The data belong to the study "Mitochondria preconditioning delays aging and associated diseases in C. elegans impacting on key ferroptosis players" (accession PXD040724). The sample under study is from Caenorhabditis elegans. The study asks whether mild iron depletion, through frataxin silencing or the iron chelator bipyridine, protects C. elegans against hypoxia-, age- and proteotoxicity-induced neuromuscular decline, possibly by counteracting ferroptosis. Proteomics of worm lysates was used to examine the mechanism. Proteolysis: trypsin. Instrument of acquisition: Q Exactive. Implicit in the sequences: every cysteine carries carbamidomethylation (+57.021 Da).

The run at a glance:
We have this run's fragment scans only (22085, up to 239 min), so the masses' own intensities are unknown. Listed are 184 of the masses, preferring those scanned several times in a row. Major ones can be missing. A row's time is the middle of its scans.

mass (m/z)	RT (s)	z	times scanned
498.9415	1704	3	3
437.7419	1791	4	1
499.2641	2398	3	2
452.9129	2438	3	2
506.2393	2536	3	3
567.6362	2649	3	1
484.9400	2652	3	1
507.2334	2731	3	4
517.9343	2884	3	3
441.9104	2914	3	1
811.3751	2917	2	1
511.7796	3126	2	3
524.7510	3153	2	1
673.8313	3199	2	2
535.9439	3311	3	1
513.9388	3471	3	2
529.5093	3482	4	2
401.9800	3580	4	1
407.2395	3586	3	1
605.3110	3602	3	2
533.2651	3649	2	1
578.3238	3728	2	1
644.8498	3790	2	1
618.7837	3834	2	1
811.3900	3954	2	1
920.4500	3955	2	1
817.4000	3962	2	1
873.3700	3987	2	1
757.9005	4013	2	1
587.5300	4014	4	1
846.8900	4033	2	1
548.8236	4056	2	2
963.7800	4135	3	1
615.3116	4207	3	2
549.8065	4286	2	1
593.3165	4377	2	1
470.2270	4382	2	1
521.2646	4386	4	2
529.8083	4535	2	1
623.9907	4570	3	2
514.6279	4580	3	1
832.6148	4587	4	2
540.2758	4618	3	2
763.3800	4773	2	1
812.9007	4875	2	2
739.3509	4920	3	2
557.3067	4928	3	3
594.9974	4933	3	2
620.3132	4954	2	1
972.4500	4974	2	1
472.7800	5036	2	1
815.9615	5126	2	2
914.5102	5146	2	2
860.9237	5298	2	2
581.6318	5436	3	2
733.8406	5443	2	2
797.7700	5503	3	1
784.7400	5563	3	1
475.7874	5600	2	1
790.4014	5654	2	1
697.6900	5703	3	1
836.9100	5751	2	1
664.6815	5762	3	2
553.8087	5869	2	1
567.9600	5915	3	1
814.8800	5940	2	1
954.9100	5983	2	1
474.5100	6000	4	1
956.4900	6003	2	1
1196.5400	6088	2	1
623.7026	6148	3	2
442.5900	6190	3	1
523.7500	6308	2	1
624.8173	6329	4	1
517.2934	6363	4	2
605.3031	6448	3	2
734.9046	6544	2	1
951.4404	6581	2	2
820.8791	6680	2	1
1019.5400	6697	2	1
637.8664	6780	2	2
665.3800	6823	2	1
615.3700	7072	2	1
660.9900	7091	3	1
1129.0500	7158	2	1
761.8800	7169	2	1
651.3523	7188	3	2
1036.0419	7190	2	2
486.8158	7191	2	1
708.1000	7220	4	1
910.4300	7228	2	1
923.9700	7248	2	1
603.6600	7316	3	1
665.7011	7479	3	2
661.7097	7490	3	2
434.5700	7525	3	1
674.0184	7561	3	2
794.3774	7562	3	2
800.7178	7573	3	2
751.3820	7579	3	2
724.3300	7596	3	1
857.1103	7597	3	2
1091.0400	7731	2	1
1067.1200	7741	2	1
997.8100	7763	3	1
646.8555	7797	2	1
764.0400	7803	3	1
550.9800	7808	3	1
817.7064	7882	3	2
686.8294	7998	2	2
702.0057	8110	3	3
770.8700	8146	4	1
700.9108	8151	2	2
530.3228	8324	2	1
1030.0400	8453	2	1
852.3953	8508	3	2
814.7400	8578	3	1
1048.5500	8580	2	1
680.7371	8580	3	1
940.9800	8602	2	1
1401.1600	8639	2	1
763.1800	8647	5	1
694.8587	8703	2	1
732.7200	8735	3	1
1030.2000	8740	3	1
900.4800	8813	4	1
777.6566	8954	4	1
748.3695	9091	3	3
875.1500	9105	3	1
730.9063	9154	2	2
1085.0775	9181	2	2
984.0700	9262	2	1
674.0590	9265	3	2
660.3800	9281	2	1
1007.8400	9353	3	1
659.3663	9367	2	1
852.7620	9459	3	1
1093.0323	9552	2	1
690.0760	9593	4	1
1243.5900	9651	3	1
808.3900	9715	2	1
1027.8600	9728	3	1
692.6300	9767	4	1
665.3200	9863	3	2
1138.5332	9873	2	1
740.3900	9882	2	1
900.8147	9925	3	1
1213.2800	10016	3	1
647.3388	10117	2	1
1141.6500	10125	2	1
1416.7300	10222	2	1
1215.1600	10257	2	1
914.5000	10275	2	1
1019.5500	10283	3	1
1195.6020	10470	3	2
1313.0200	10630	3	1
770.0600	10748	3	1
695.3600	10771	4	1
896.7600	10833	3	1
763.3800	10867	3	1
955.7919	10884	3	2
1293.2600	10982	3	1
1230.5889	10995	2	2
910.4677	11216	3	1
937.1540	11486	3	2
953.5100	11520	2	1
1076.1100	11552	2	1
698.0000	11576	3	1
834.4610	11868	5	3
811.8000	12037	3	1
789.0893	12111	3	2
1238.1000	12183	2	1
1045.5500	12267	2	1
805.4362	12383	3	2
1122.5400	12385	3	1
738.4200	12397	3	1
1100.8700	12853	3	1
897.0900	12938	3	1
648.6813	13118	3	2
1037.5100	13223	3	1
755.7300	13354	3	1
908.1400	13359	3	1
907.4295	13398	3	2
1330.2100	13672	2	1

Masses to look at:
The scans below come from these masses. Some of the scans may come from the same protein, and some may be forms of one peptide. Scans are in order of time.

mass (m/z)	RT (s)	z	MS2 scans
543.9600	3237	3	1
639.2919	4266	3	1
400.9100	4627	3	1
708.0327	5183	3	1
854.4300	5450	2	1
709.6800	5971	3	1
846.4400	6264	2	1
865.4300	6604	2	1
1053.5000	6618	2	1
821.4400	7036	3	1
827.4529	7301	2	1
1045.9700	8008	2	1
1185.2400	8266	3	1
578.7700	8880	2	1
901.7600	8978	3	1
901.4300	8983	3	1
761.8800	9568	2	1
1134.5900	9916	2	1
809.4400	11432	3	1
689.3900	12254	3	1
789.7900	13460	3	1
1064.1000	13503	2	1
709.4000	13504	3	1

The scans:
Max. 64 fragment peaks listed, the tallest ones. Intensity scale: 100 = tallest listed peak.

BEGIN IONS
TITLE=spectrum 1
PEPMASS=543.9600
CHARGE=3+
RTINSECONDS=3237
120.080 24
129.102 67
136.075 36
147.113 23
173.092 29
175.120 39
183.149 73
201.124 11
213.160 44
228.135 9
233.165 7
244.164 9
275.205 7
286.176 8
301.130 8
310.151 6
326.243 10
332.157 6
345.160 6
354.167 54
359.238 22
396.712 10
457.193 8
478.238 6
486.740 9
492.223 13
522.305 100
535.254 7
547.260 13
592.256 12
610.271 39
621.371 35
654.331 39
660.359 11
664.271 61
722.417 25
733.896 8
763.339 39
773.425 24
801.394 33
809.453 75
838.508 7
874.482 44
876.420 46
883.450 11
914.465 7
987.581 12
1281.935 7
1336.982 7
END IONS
What it could be:
1. YHHTAPISTVYALR via the M+1 peak: 0.99
Protein: Alanine--glyoxylate aminotransferase (agxt-1, Q94055)
Interpreted peaks:
136.075,imm Y
175.120,y1+
301.130,b2+
310.151,int(HTA)
345.160,b6-H2O++
354.167,b6++
359.238,y3+
396.712,y7-NH3++
522.305,y4+
592.256,b5-H2O+
610.271,b5+
621.371,y5+
722.417,y6+
809.453,y7+

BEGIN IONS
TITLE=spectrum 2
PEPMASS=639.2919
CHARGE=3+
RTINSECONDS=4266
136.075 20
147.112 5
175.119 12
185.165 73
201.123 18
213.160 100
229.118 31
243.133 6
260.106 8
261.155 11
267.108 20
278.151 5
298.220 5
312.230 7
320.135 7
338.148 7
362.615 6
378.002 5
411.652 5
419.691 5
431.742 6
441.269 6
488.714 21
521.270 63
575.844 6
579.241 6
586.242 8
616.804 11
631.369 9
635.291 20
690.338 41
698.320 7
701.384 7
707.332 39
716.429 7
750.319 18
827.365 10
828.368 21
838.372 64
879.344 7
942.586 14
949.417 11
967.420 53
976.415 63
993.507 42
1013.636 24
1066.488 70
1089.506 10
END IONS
What it could be:
1. LENADHFLPEDCNSVR: 0.90
Protein: Ig-like domain-containing protein (wrk-1, Q5WRR1)
Interpreted peaks:
175.119,y1+
243.133,b2+
488.714,y8++
635.291,y5+
750.319,y6+
827.365,b7+
828.368,y14-H2O++
976.415,y8+
1089.506,y9+
Probable co-eluting peptide: VLVEMGEPYNK [z=2] - y1+ 147.112, b2+ 213.160, y2+ 261.155, b3+ 312.230, b4+ 441.269, y4+ 521.270, y6+ 707.332, y7+ 838.372, y8+ 967.420, y9+ 1066.488

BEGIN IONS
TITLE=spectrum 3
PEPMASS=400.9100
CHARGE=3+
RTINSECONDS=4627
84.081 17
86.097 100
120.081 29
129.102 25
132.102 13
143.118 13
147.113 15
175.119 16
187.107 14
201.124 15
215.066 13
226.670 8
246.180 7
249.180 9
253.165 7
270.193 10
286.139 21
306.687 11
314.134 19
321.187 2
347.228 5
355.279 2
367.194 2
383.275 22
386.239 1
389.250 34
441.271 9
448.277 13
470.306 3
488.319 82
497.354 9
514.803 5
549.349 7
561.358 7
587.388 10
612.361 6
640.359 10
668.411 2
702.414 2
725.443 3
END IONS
What it could be:
1. LRLPCLTTVK: 0.99
Protein: Alanine--glyoxylate aminotransferase (agxt-1, Q94055)
Interpreted peaks:
84.081,imm K-NH3
86.097,imm L/I
129.102,y1-H2O+
147.113,y1+
246.180,y2+
253.165,b2-NH3+
270.193,b2+
347.228,y3+
355.279,a3+
383.275,b3+
448.277,y4+
561.358,y5+
612.361,a5+
640.359,b5+

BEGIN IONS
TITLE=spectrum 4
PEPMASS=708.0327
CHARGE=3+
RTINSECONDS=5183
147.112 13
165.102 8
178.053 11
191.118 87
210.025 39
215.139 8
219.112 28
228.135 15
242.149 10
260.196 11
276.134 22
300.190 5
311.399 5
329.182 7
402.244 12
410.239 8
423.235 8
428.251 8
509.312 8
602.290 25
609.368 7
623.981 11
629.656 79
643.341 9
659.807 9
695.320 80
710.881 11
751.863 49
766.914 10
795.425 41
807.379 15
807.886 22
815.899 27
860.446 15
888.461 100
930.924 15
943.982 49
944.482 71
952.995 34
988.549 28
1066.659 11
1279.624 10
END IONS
What it could be:
1. AFQGEGLDSTKHEITFTLK: 0.99
Protein: Fatty acid-binding protein homolog 1 (lbp-1, Q20223)
Interpreted peaks:
147.112,y1+
191.118,a2+
219.112,b2+
260.196,y2+
609.368,y5+
766.914,y13++
795.425,y14++
807.886,b15++
888.461,y16++
943.982,y17-NH3++
944.482,y17-NH3++ 13C
988.549,y8+

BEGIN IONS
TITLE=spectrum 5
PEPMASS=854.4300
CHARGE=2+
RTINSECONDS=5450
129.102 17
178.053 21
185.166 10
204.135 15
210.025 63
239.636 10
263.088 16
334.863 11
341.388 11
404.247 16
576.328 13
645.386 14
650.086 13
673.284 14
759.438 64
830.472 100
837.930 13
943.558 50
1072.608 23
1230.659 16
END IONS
What it could be:
1. MMTNGTEIAGGLGATVGK: 0.90
Protein: Alanine--glyoxylate aminotransferase (agxt-1, Q94055)
Interpreted peaks:
129.102,y1-H2O+
204.135,y2+
263.088,b2+
404.247,y4+
645.386,y7+
759.438,y9+
830.472,y10+
943.558,y11+
1072.608,y12+
1230.659,y14+

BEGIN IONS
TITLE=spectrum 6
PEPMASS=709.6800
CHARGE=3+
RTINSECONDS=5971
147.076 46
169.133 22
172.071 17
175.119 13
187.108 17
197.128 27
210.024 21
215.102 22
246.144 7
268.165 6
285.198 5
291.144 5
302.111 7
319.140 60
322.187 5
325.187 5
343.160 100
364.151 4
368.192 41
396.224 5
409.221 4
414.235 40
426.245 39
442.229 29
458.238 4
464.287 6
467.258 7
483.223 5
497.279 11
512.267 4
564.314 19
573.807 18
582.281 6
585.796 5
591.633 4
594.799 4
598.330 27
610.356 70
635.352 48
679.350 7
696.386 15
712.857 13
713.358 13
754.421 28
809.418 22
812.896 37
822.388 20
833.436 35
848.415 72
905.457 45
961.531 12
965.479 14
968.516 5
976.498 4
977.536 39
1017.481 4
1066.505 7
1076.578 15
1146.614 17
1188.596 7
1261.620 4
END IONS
What it could be:
1. NGFLAAEYDGQKHNFLFR: 0.90
Protein: C-type LECtin (clec-63, O45444)
Interpreted peaks:
172.071,b2+
175.119,y1+
291.144,a3+
302.111,b3-NH3+
319.140,b3+
322.187,y2+
364.151,int(AEY)
573.807,y9++
679.350,y5-NH3+
696.386,y5+
712.857,y11++
713.358,y11++ 13C
812.896,y13++
833.436,y6+
848.415,y14++
961.531,y7+
1146.614,y9+
Probable co-eluting peptide: NSGSNAKPVVSFIAGVTAPPGR [z=3] - y4+ 426.245, y5+ 497.279, y6+ 598.330, y8+ 754.421, b12+ 1188.596

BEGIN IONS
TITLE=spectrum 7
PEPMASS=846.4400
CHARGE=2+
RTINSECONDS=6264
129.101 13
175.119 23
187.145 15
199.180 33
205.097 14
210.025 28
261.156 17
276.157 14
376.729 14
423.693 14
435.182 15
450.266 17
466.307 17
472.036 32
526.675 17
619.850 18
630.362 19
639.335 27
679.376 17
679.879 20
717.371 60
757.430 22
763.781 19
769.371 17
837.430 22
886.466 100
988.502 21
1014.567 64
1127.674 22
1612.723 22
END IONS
What it could be:
1. GFETELKELQAQAAR via the M+1 peak: 0.99
Protein: Intermediate filament protein ifa-2 (mua-6, O02365)
Interpreted peaks:
175.119,y1+
205.097,b2+
435.182,b4+
619.850,y11-H2O++
679.376,y12++
679.879,y12++ 13C
757.430,y7+
837.430,precursor-NH3++
886.466,y8+
1014.567,y9+

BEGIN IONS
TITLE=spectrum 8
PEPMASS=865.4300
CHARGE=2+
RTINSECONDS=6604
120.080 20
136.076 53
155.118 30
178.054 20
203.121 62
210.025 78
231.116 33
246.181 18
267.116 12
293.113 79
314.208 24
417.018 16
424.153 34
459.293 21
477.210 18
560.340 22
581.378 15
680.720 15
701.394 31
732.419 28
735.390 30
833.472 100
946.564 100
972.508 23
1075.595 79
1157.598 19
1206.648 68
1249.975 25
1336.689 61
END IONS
What it could be:
1. VMYEMEITTATNVVK via the M+1 peak: 0.99
Protein: Intermediate filament protein ifa-2 (mua-6, O02365)
Interpreted peaks:
136.076,imm Y
203.121,a2+
231.116,b2+
246.181,y2+
293.113,int(YE)
424.153,int(MYE)
459.293,y4+
560.340,y5+
732.419,y7+
833.472,y8+
946.564,y9+
1075.595,y10+
1206.648,y11+

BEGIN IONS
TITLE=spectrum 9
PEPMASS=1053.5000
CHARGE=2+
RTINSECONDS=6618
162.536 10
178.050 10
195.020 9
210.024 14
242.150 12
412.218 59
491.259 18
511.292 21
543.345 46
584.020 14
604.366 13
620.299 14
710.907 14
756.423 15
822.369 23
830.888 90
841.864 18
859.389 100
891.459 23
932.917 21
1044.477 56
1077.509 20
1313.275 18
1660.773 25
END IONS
What it could be:
1. QLFGPGPSNMADSIAETQSR: 0.90
Protein: Alanine--glyoxylate aminotransferase (agxt-1, Q94055)
Interpreted peaks:
242.150,b2+
491.259,y4+
620.299,y5+
822.369,y16-NH3++
830.888,y16++
859.389,y17++
891.459,y8+
932.917,y18++
1044.477,precursor-H2O++
1077.509,y10+
1660.773,y16+

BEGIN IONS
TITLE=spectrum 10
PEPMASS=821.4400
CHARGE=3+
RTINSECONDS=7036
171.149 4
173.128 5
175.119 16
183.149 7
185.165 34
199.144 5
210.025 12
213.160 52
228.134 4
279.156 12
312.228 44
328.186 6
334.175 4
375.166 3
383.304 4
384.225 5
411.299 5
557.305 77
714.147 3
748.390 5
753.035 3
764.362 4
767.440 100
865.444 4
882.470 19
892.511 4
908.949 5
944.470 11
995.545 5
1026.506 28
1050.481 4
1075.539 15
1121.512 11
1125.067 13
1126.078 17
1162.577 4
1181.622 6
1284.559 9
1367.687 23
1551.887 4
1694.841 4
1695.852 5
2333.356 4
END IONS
What it could be:
1. LVVVYASAYKGEGELDPIPVADR via the M+1 peak: 0.99
Protein: C-type LECtin (clec-63, O45444)
Interpreted peaks:
171.149,int(VV-CO)
175.119,y1+
185.165,a2+
199.144,int(VV)
213.160,b2+
279.156,y5++
312.228,b3+
334.175,int(VYA)
383.304,a4+
384.225,y7++
411.299,b4+
557.305,y5+
748.390,y14++
767.440,y7+
865.444,y16++
882.470,y8+
908.949,y17++
944.470,y18++
995.545,y9+
1075.539,y20++
1125.067,y21++
1181.622,y11+
1367.687,y13+
1694.841,b16+
1695.852,b16+ 13C

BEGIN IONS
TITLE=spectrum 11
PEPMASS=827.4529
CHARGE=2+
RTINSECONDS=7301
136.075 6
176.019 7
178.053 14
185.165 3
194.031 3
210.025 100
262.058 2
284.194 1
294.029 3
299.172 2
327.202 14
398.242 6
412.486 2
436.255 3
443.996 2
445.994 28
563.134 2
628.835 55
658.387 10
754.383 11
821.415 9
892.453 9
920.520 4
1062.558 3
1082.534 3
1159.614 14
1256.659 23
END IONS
What it could be:
1. VLNAPPGLAPISFSDR: 0.90
Protein: Alanine--glyoxylate aminotransferase (agxt-1, Q94055)
Interpreted peaks:
185.165,a2+
299.172,int(LNA)
327.202,b3+
398.242,b4+
436.255,int(PPGLA)
628.835,y12++
821.415,y7+
892.453,y8+
1062.558,y10+
1159.614,y11+
1256.659,y12+

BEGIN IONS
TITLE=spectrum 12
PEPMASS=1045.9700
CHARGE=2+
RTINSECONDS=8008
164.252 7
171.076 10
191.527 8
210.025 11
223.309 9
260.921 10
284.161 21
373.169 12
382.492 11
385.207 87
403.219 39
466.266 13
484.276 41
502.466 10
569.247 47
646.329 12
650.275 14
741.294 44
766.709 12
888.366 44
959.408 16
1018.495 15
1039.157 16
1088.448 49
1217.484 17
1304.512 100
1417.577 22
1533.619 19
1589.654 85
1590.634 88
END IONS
What it could be:
1. STLTVGDISEEAFGDYACR: 0.99
Protein: Ig-like domain-containing protein (wrk-1, Q5WRR1)
Interpreted peaks:
171.076,b2-H2O+
284.161,b3-H2O+
373.169,int(TVGD)
385.207,b4-H2O+
403.219,b4+
484.276,b5-H2O+
569.247,y4+
741.294,y6+
888.366,y7+
959.408,y8+
1088.448,y9+
1217.484,y10+
1304.512,y11+
1417.577,y12+
1589.654,y14+

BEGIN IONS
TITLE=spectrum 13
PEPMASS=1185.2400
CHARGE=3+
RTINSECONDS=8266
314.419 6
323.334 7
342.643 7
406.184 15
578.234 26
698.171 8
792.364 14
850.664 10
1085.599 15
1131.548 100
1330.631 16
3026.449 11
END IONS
What it could be:
1. AIADYKPNLVFVCQGDSSTGVAQPLETIGDACR via the M+1 peak: 0.55
Protein: Alanine--glyoxylate aminotransferase (agxt-1, Q94055), if the peptide is right
Interpreted peaks:
406.184,y3+
578.234,y5+
792.364,y7+
1085.599,b10+
1131.548,y10+
1330.631,y12+

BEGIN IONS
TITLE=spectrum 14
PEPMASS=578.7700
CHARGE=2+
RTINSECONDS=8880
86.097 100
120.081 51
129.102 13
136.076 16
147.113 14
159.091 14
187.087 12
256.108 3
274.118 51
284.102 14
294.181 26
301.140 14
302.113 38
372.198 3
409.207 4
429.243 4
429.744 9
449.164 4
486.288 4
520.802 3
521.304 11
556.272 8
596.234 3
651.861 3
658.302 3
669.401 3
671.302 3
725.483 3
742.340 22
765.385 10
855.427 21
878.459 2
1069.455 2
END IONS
What it could be:
1. DWIADFDFK: 0.99
Protein: alpha-1,2-Mannosidase (mans-1, P90787)
Interpreted peaks:
86.097,imm L/I
120.081,imm F
129.102,y1-H2O+
147.113,y1+
159.091,imm W
274.118,a2+
284.102,b2-H2O+
294.181,y2+
302.113,b2+
409.207,y3+
449.164,int(ADFD)
556.272,y4+
671.302,y5+
742.340,y6+
855.427,y7+

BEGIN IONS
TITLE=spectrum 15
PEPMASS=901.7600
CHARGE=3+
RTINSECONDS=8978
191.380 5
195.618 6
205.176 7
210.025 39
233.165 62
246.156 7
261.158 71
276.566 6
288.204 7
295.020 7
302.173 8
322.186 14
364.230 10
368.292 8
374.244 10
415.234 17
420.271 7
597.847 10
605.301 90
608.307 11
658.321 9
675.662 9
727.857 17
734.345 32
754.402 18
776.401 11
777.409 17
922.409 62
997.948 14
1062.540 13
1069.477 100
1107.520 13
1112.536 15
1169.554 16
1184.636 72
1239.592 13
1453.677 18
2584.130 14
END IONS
What it could be:
1. IFIFSTPNHEYN(+0.98)AVFGMEPGEFR: 0.50
2. IFIFSTPN(+0.98)HEYNAVFGMEPGEFR: 0.35
3. IFIFSTPNHEYNAVFGMEPGEFR via the M+1 peak: 0.05
A deamidated peptide is hard to tell from a heavier isotope of the unmodified one.
Protein: Small RNA 2'-O-methyltransferase (henn-1, P34283)
Interpreted peaks (first sequence):
233.165,a2+
261.158,b2+
322.186,y2+
374.244,b3+
605.301,y5+
734.345,y6+
922.409,y8+
997.948,y17++
1069.477,y9+
1169.554,b10-NH3+
1239.592,y11+

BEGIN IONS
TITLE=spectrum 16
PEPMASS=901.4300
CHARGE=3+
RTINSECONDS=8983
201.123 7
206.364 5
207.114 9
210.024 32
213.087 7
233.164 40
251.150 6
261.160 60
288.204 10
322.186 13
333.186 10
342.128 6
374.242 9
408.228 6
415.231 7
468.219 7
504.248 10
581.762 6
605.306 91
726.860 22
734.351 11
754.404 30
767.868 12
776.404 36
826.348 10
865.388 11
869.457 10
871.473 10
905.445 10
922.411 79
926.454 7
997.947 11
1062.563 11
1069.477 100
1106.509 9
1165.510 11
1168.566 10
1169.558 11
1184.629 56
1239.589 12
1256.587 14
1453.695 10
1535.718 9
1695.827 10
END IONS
What it could be:
1. IFIFSTPNHEYNAVFGMEPGEFR: 0.90
Protein: Small RNA 2'-O-methyltransferase (henn-1, P34283)
Interpreted peaks:
233.164,a2+
261.160,b2+
322.186,y2+
374.242,b3+
408.228,int(FIF)
605.306,y5+
734.351,y6+
767.868,b13++
865.388,y7+
922.411,y8+
1069.477,y9+
1168.566,y10+
1169.558,b10-NH3+
1239.589,y11+

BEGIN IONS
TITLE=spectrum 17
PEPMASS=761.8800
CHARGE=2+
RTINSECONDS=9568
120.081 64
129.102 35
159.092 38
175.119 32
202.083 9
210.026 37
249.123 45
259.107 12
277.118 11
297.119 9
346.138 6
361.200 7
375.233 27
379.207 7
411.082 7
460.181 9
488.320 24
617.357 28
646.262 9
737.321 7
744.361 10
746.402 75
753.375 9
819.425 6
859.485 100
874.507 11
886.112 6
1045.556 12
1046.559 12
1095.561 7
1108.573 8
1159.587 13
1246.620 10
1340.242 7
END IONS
What it could be:
1. EFSNWLEELSIR: 0.99
Protein: Small RNA 2'-O-methyltransferase (henn-1, P34283)
Interpreted peaks:
120.081,imm F
159.092,imm W
175.119,y1+
202.083,int(SN)
249.123,a2+
259.107,b2-H2O+
277.118,b2+
346.138,b3-H2O+
375.233,y3+
460.181,b4-H2O+
488.320,y4+
617.357,y5+
646.262,b5-H2O+
746.402,y6+
753.375,precursor-NH3++
859.485,y7+
1045.556,y8+
1046.559,y8+ 13C
1246.620,y10+

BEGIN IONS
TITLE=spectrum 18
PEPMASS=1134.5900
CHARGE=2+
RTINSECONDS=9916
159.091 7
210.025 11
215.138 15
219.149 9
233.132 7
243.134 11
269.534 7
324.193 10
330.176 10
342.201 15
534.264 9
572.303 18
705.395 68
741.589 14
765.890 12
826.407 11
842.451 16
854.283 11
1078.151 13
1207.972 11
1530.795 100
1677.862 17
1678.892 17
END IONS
What it could be:
1. EIVFTFPSDYILHPFQSVK via the M+1 peak: 0.90
Protein: Intermediate filament protein ifa-2 (mua-6, O02365)
Interpreted peaks:
215.138,a2+
243.134,b2+
324.193,b3-H2O+
342.201,b3+
572.303,b5-H2O+
705.395,y6+
842.451,y7+
1530.795,y13+
1677.862,y14+

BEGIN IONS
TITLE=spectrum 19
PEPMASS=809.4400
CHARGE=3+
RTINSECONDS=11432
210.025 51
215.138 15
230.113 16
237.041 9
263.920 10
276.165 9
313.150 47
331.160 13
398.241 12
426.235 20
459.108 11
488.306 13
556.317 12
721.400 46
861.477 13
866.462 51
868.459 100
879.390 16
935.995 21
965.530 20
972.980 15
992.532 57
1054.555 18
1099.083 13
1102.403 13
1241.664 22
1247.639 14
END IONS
What it could be:
1. TGATIIDAIDTLYLVGLKEEYK: 0.60
Protein: alpha-1,2-Mannosidase (mans-1, P90787), if the peptide is right
Interpreted peaks:
230.113,b3+
313.150,b4-H2O+
331.160,b4+
426.235,b5-H2O+
866.462,y7+
965.530,y8+
1054.555,b11-H2O+
1099.083,y19++
1241.664,y10+

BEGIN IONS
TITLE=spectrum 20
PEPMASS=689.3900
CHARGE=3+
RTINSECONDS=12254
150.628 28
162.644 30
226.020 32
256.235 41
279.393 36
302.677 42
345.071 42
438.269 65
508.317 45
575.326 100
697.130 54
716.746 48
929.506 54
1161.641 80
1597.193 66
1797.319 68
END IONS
What it could be: unknown

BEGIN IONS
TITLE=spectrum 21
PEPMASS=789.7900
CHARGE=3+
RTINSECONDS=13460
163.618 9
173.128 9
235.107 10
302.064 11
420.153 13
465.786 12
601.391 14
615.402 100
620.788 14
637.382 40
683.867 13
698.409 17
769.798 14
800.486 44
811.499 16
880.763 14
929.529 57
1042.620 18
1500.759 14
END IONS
What it could be:
1. LKIDDLLVTLSNLEAEINLLK: 0.90
Protein: Intermediate filament protein ifa-2 (mua-6, O02365)
Interpreted peaks:
698.409,b6+
800.486,y7+
811.499,b7+
929.529,y8+
1042.620,y9+

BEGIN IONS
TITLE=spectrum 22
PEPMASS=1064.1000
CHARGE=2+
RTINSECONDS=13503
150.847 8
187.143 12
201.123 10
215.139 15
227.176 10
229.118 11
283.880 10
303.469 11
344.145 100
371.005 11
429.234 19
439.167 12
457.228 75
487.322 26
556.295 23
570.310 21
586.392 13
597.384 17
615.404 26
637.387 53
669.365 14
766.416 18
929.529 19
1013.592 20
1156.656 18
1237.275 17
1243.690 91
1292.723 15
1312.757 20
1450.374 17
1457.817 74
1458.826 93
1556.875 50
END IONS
What it could be:
1. IDDLLVTLSNLEAEINLLK via the M+1 peak: 0.99
Protein: Intermediate filament protein ifa-2 (mua-6, O02365)
Interpreted peaks:
187.143,int(TL-CO)
201.123,a2+
215.139,int(TL)
227.176,int(LL)
229.118,b2+
344.145,b3+
429.234,a4+
457.228,b4+
487.322,y4+
570.310,b5+
929.529,y8+
1156.656,y10+
1243.690,y11+
1457.817,y13+
1458.826,y13+ 13C
1556.875,y14+

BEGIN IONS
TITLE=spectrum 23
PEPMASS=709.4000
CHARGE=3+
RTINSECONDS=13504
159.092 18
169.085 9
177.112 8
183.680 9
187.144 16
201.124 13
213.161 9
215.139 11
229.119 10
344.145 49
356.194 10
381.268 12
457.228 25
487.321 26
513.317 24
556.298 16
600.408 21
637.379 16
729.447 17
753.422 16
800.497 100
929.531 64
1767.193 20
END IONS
Compared with scan 21, the neutral mass is about 241.17 Da lighter. The peaks in common include scan 21's y7+ and y8+. Moved by the same mass: scan 21's b6+ to 457.228 (b4+ here).
What it could be:
1. IDDLLVTLSNLEAEINLLK: 0.98
Protein: Intermediate filament protein ifa-2 (mua-6, O02365)
Interpreted peaks:
187.144,y3++
201.124,a2+
213.161,int(LV)
215.139,int(TL)
229.119,b2+
344.145,b3+
457.228,b4+
487.321,y4+
600.408,y5+
729.447,y6+
800.497,y7+
929.531,y8+

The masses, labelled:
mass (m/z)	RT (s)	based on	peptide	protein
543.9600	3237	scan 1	YHHTAPISTVYALR via the M+1 peak	agxt-1
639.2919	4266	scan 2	LENADHFLPEDCNSVR	wrk-1
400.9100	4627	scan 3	LRLPCLTTVK	agxt-1
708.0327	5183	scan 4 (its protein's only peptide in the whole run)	AFQGEGLDSTKHEITFTLK	lbp-1 (rests on one peptide)
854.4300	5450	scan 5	MMTNGTEIAGGLGATVGK	agxt-1
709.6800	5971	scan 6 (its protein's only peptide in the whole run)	NGFLAAEYDGQKHNFLFR	clec-63 (rests on one peptide)
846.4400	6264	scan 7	GFETELKELQAQAAR via the M+1 peak	mua-6
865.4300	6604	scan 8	VMYEMEITTATNVVK via the M+1 peak	mua-6
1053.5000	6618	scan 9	QLFGPGPSNMADSIAETQSR	agxt-1
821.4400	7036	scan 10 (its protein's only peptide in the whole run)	LVVVYASAYKGEGELDPIPVADR via the M+1 peak	clec-63 (rests on one peptide)
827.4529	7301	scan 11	VLNAPPGLAPISFSDR	agxt-1
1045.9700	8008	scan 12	STLTVGDISEEAFGDYACR	wrk-1
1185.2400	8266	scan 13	AIADYKPNLVFVCQGDSSTGVAQPLETIGDACR via the M+1 peak (uncertain)	agxt-1, if the peptide is right
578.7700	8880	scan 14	DWIADFDFK	mans-1
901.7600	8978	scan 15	IFIFSTPNHEYN(+0.98)AVFGMEPGEFR (uncertain)	henn-1
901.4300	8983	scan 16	IFIFSTPNHEYNAVFGMEPGEFR	henn-1
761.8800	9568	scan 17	EFSNWLEELSIR	henn-1
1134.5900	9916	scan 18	EIVFTFPSDYILHPFQSVK via the M+1 peak	mua-6
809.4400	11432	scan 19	TGATIIDAIDTLYLVGLKEEYK (uncertain)	mans-1, if the peptide is right
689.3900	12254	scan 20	unlabelled	-
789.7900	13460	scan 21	LKIDDLLVTLSNLEAEINLLK	mua-6
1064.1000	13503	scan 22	IDDLLVTLSNLEAEINLLK via the M+1 peak	mua-6
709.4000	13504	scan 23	IDDLLVTLSNLEAEINLLK	mua-6

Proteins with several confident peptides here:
- Scans 1, 3, 5, 9 and 11: 5 peptides of Alanine--glyoxylate aminotransferase (agxt-1, Q94055). These scans cover residues 41-60, 227-242, 277-290, 333-342 and 356-373 of its 405 residues. Scan 13 may belong here too.
- Scans 2 and 12: 2 peptides of Ig-like domain-containing protein (wrk-1, Q5WRR1). These scans cover residues 287-305 and 354-369 of its 452 residues.
- Scans 6 and 10: 2 peptides of C-type LECtin (clec-63, O45444). These scans cover residues 174-196 and 298-315 of its 411 residues.
- Scans 7, 8, 18, 21, 22 and 23: 5 peptides of Intermediate filament protein ifa-2 (mua-6, O02365). These scans cover residues 119-133, 172-192, 250-264 and 508-526 of its 581 residues.
- Scans 15, 16 and 17: 2 peptides of Small RNA 2'-O-methyltransferase (henn-1, P34283). These scans cover residues 234-256 and 268-279 of its 442 residues.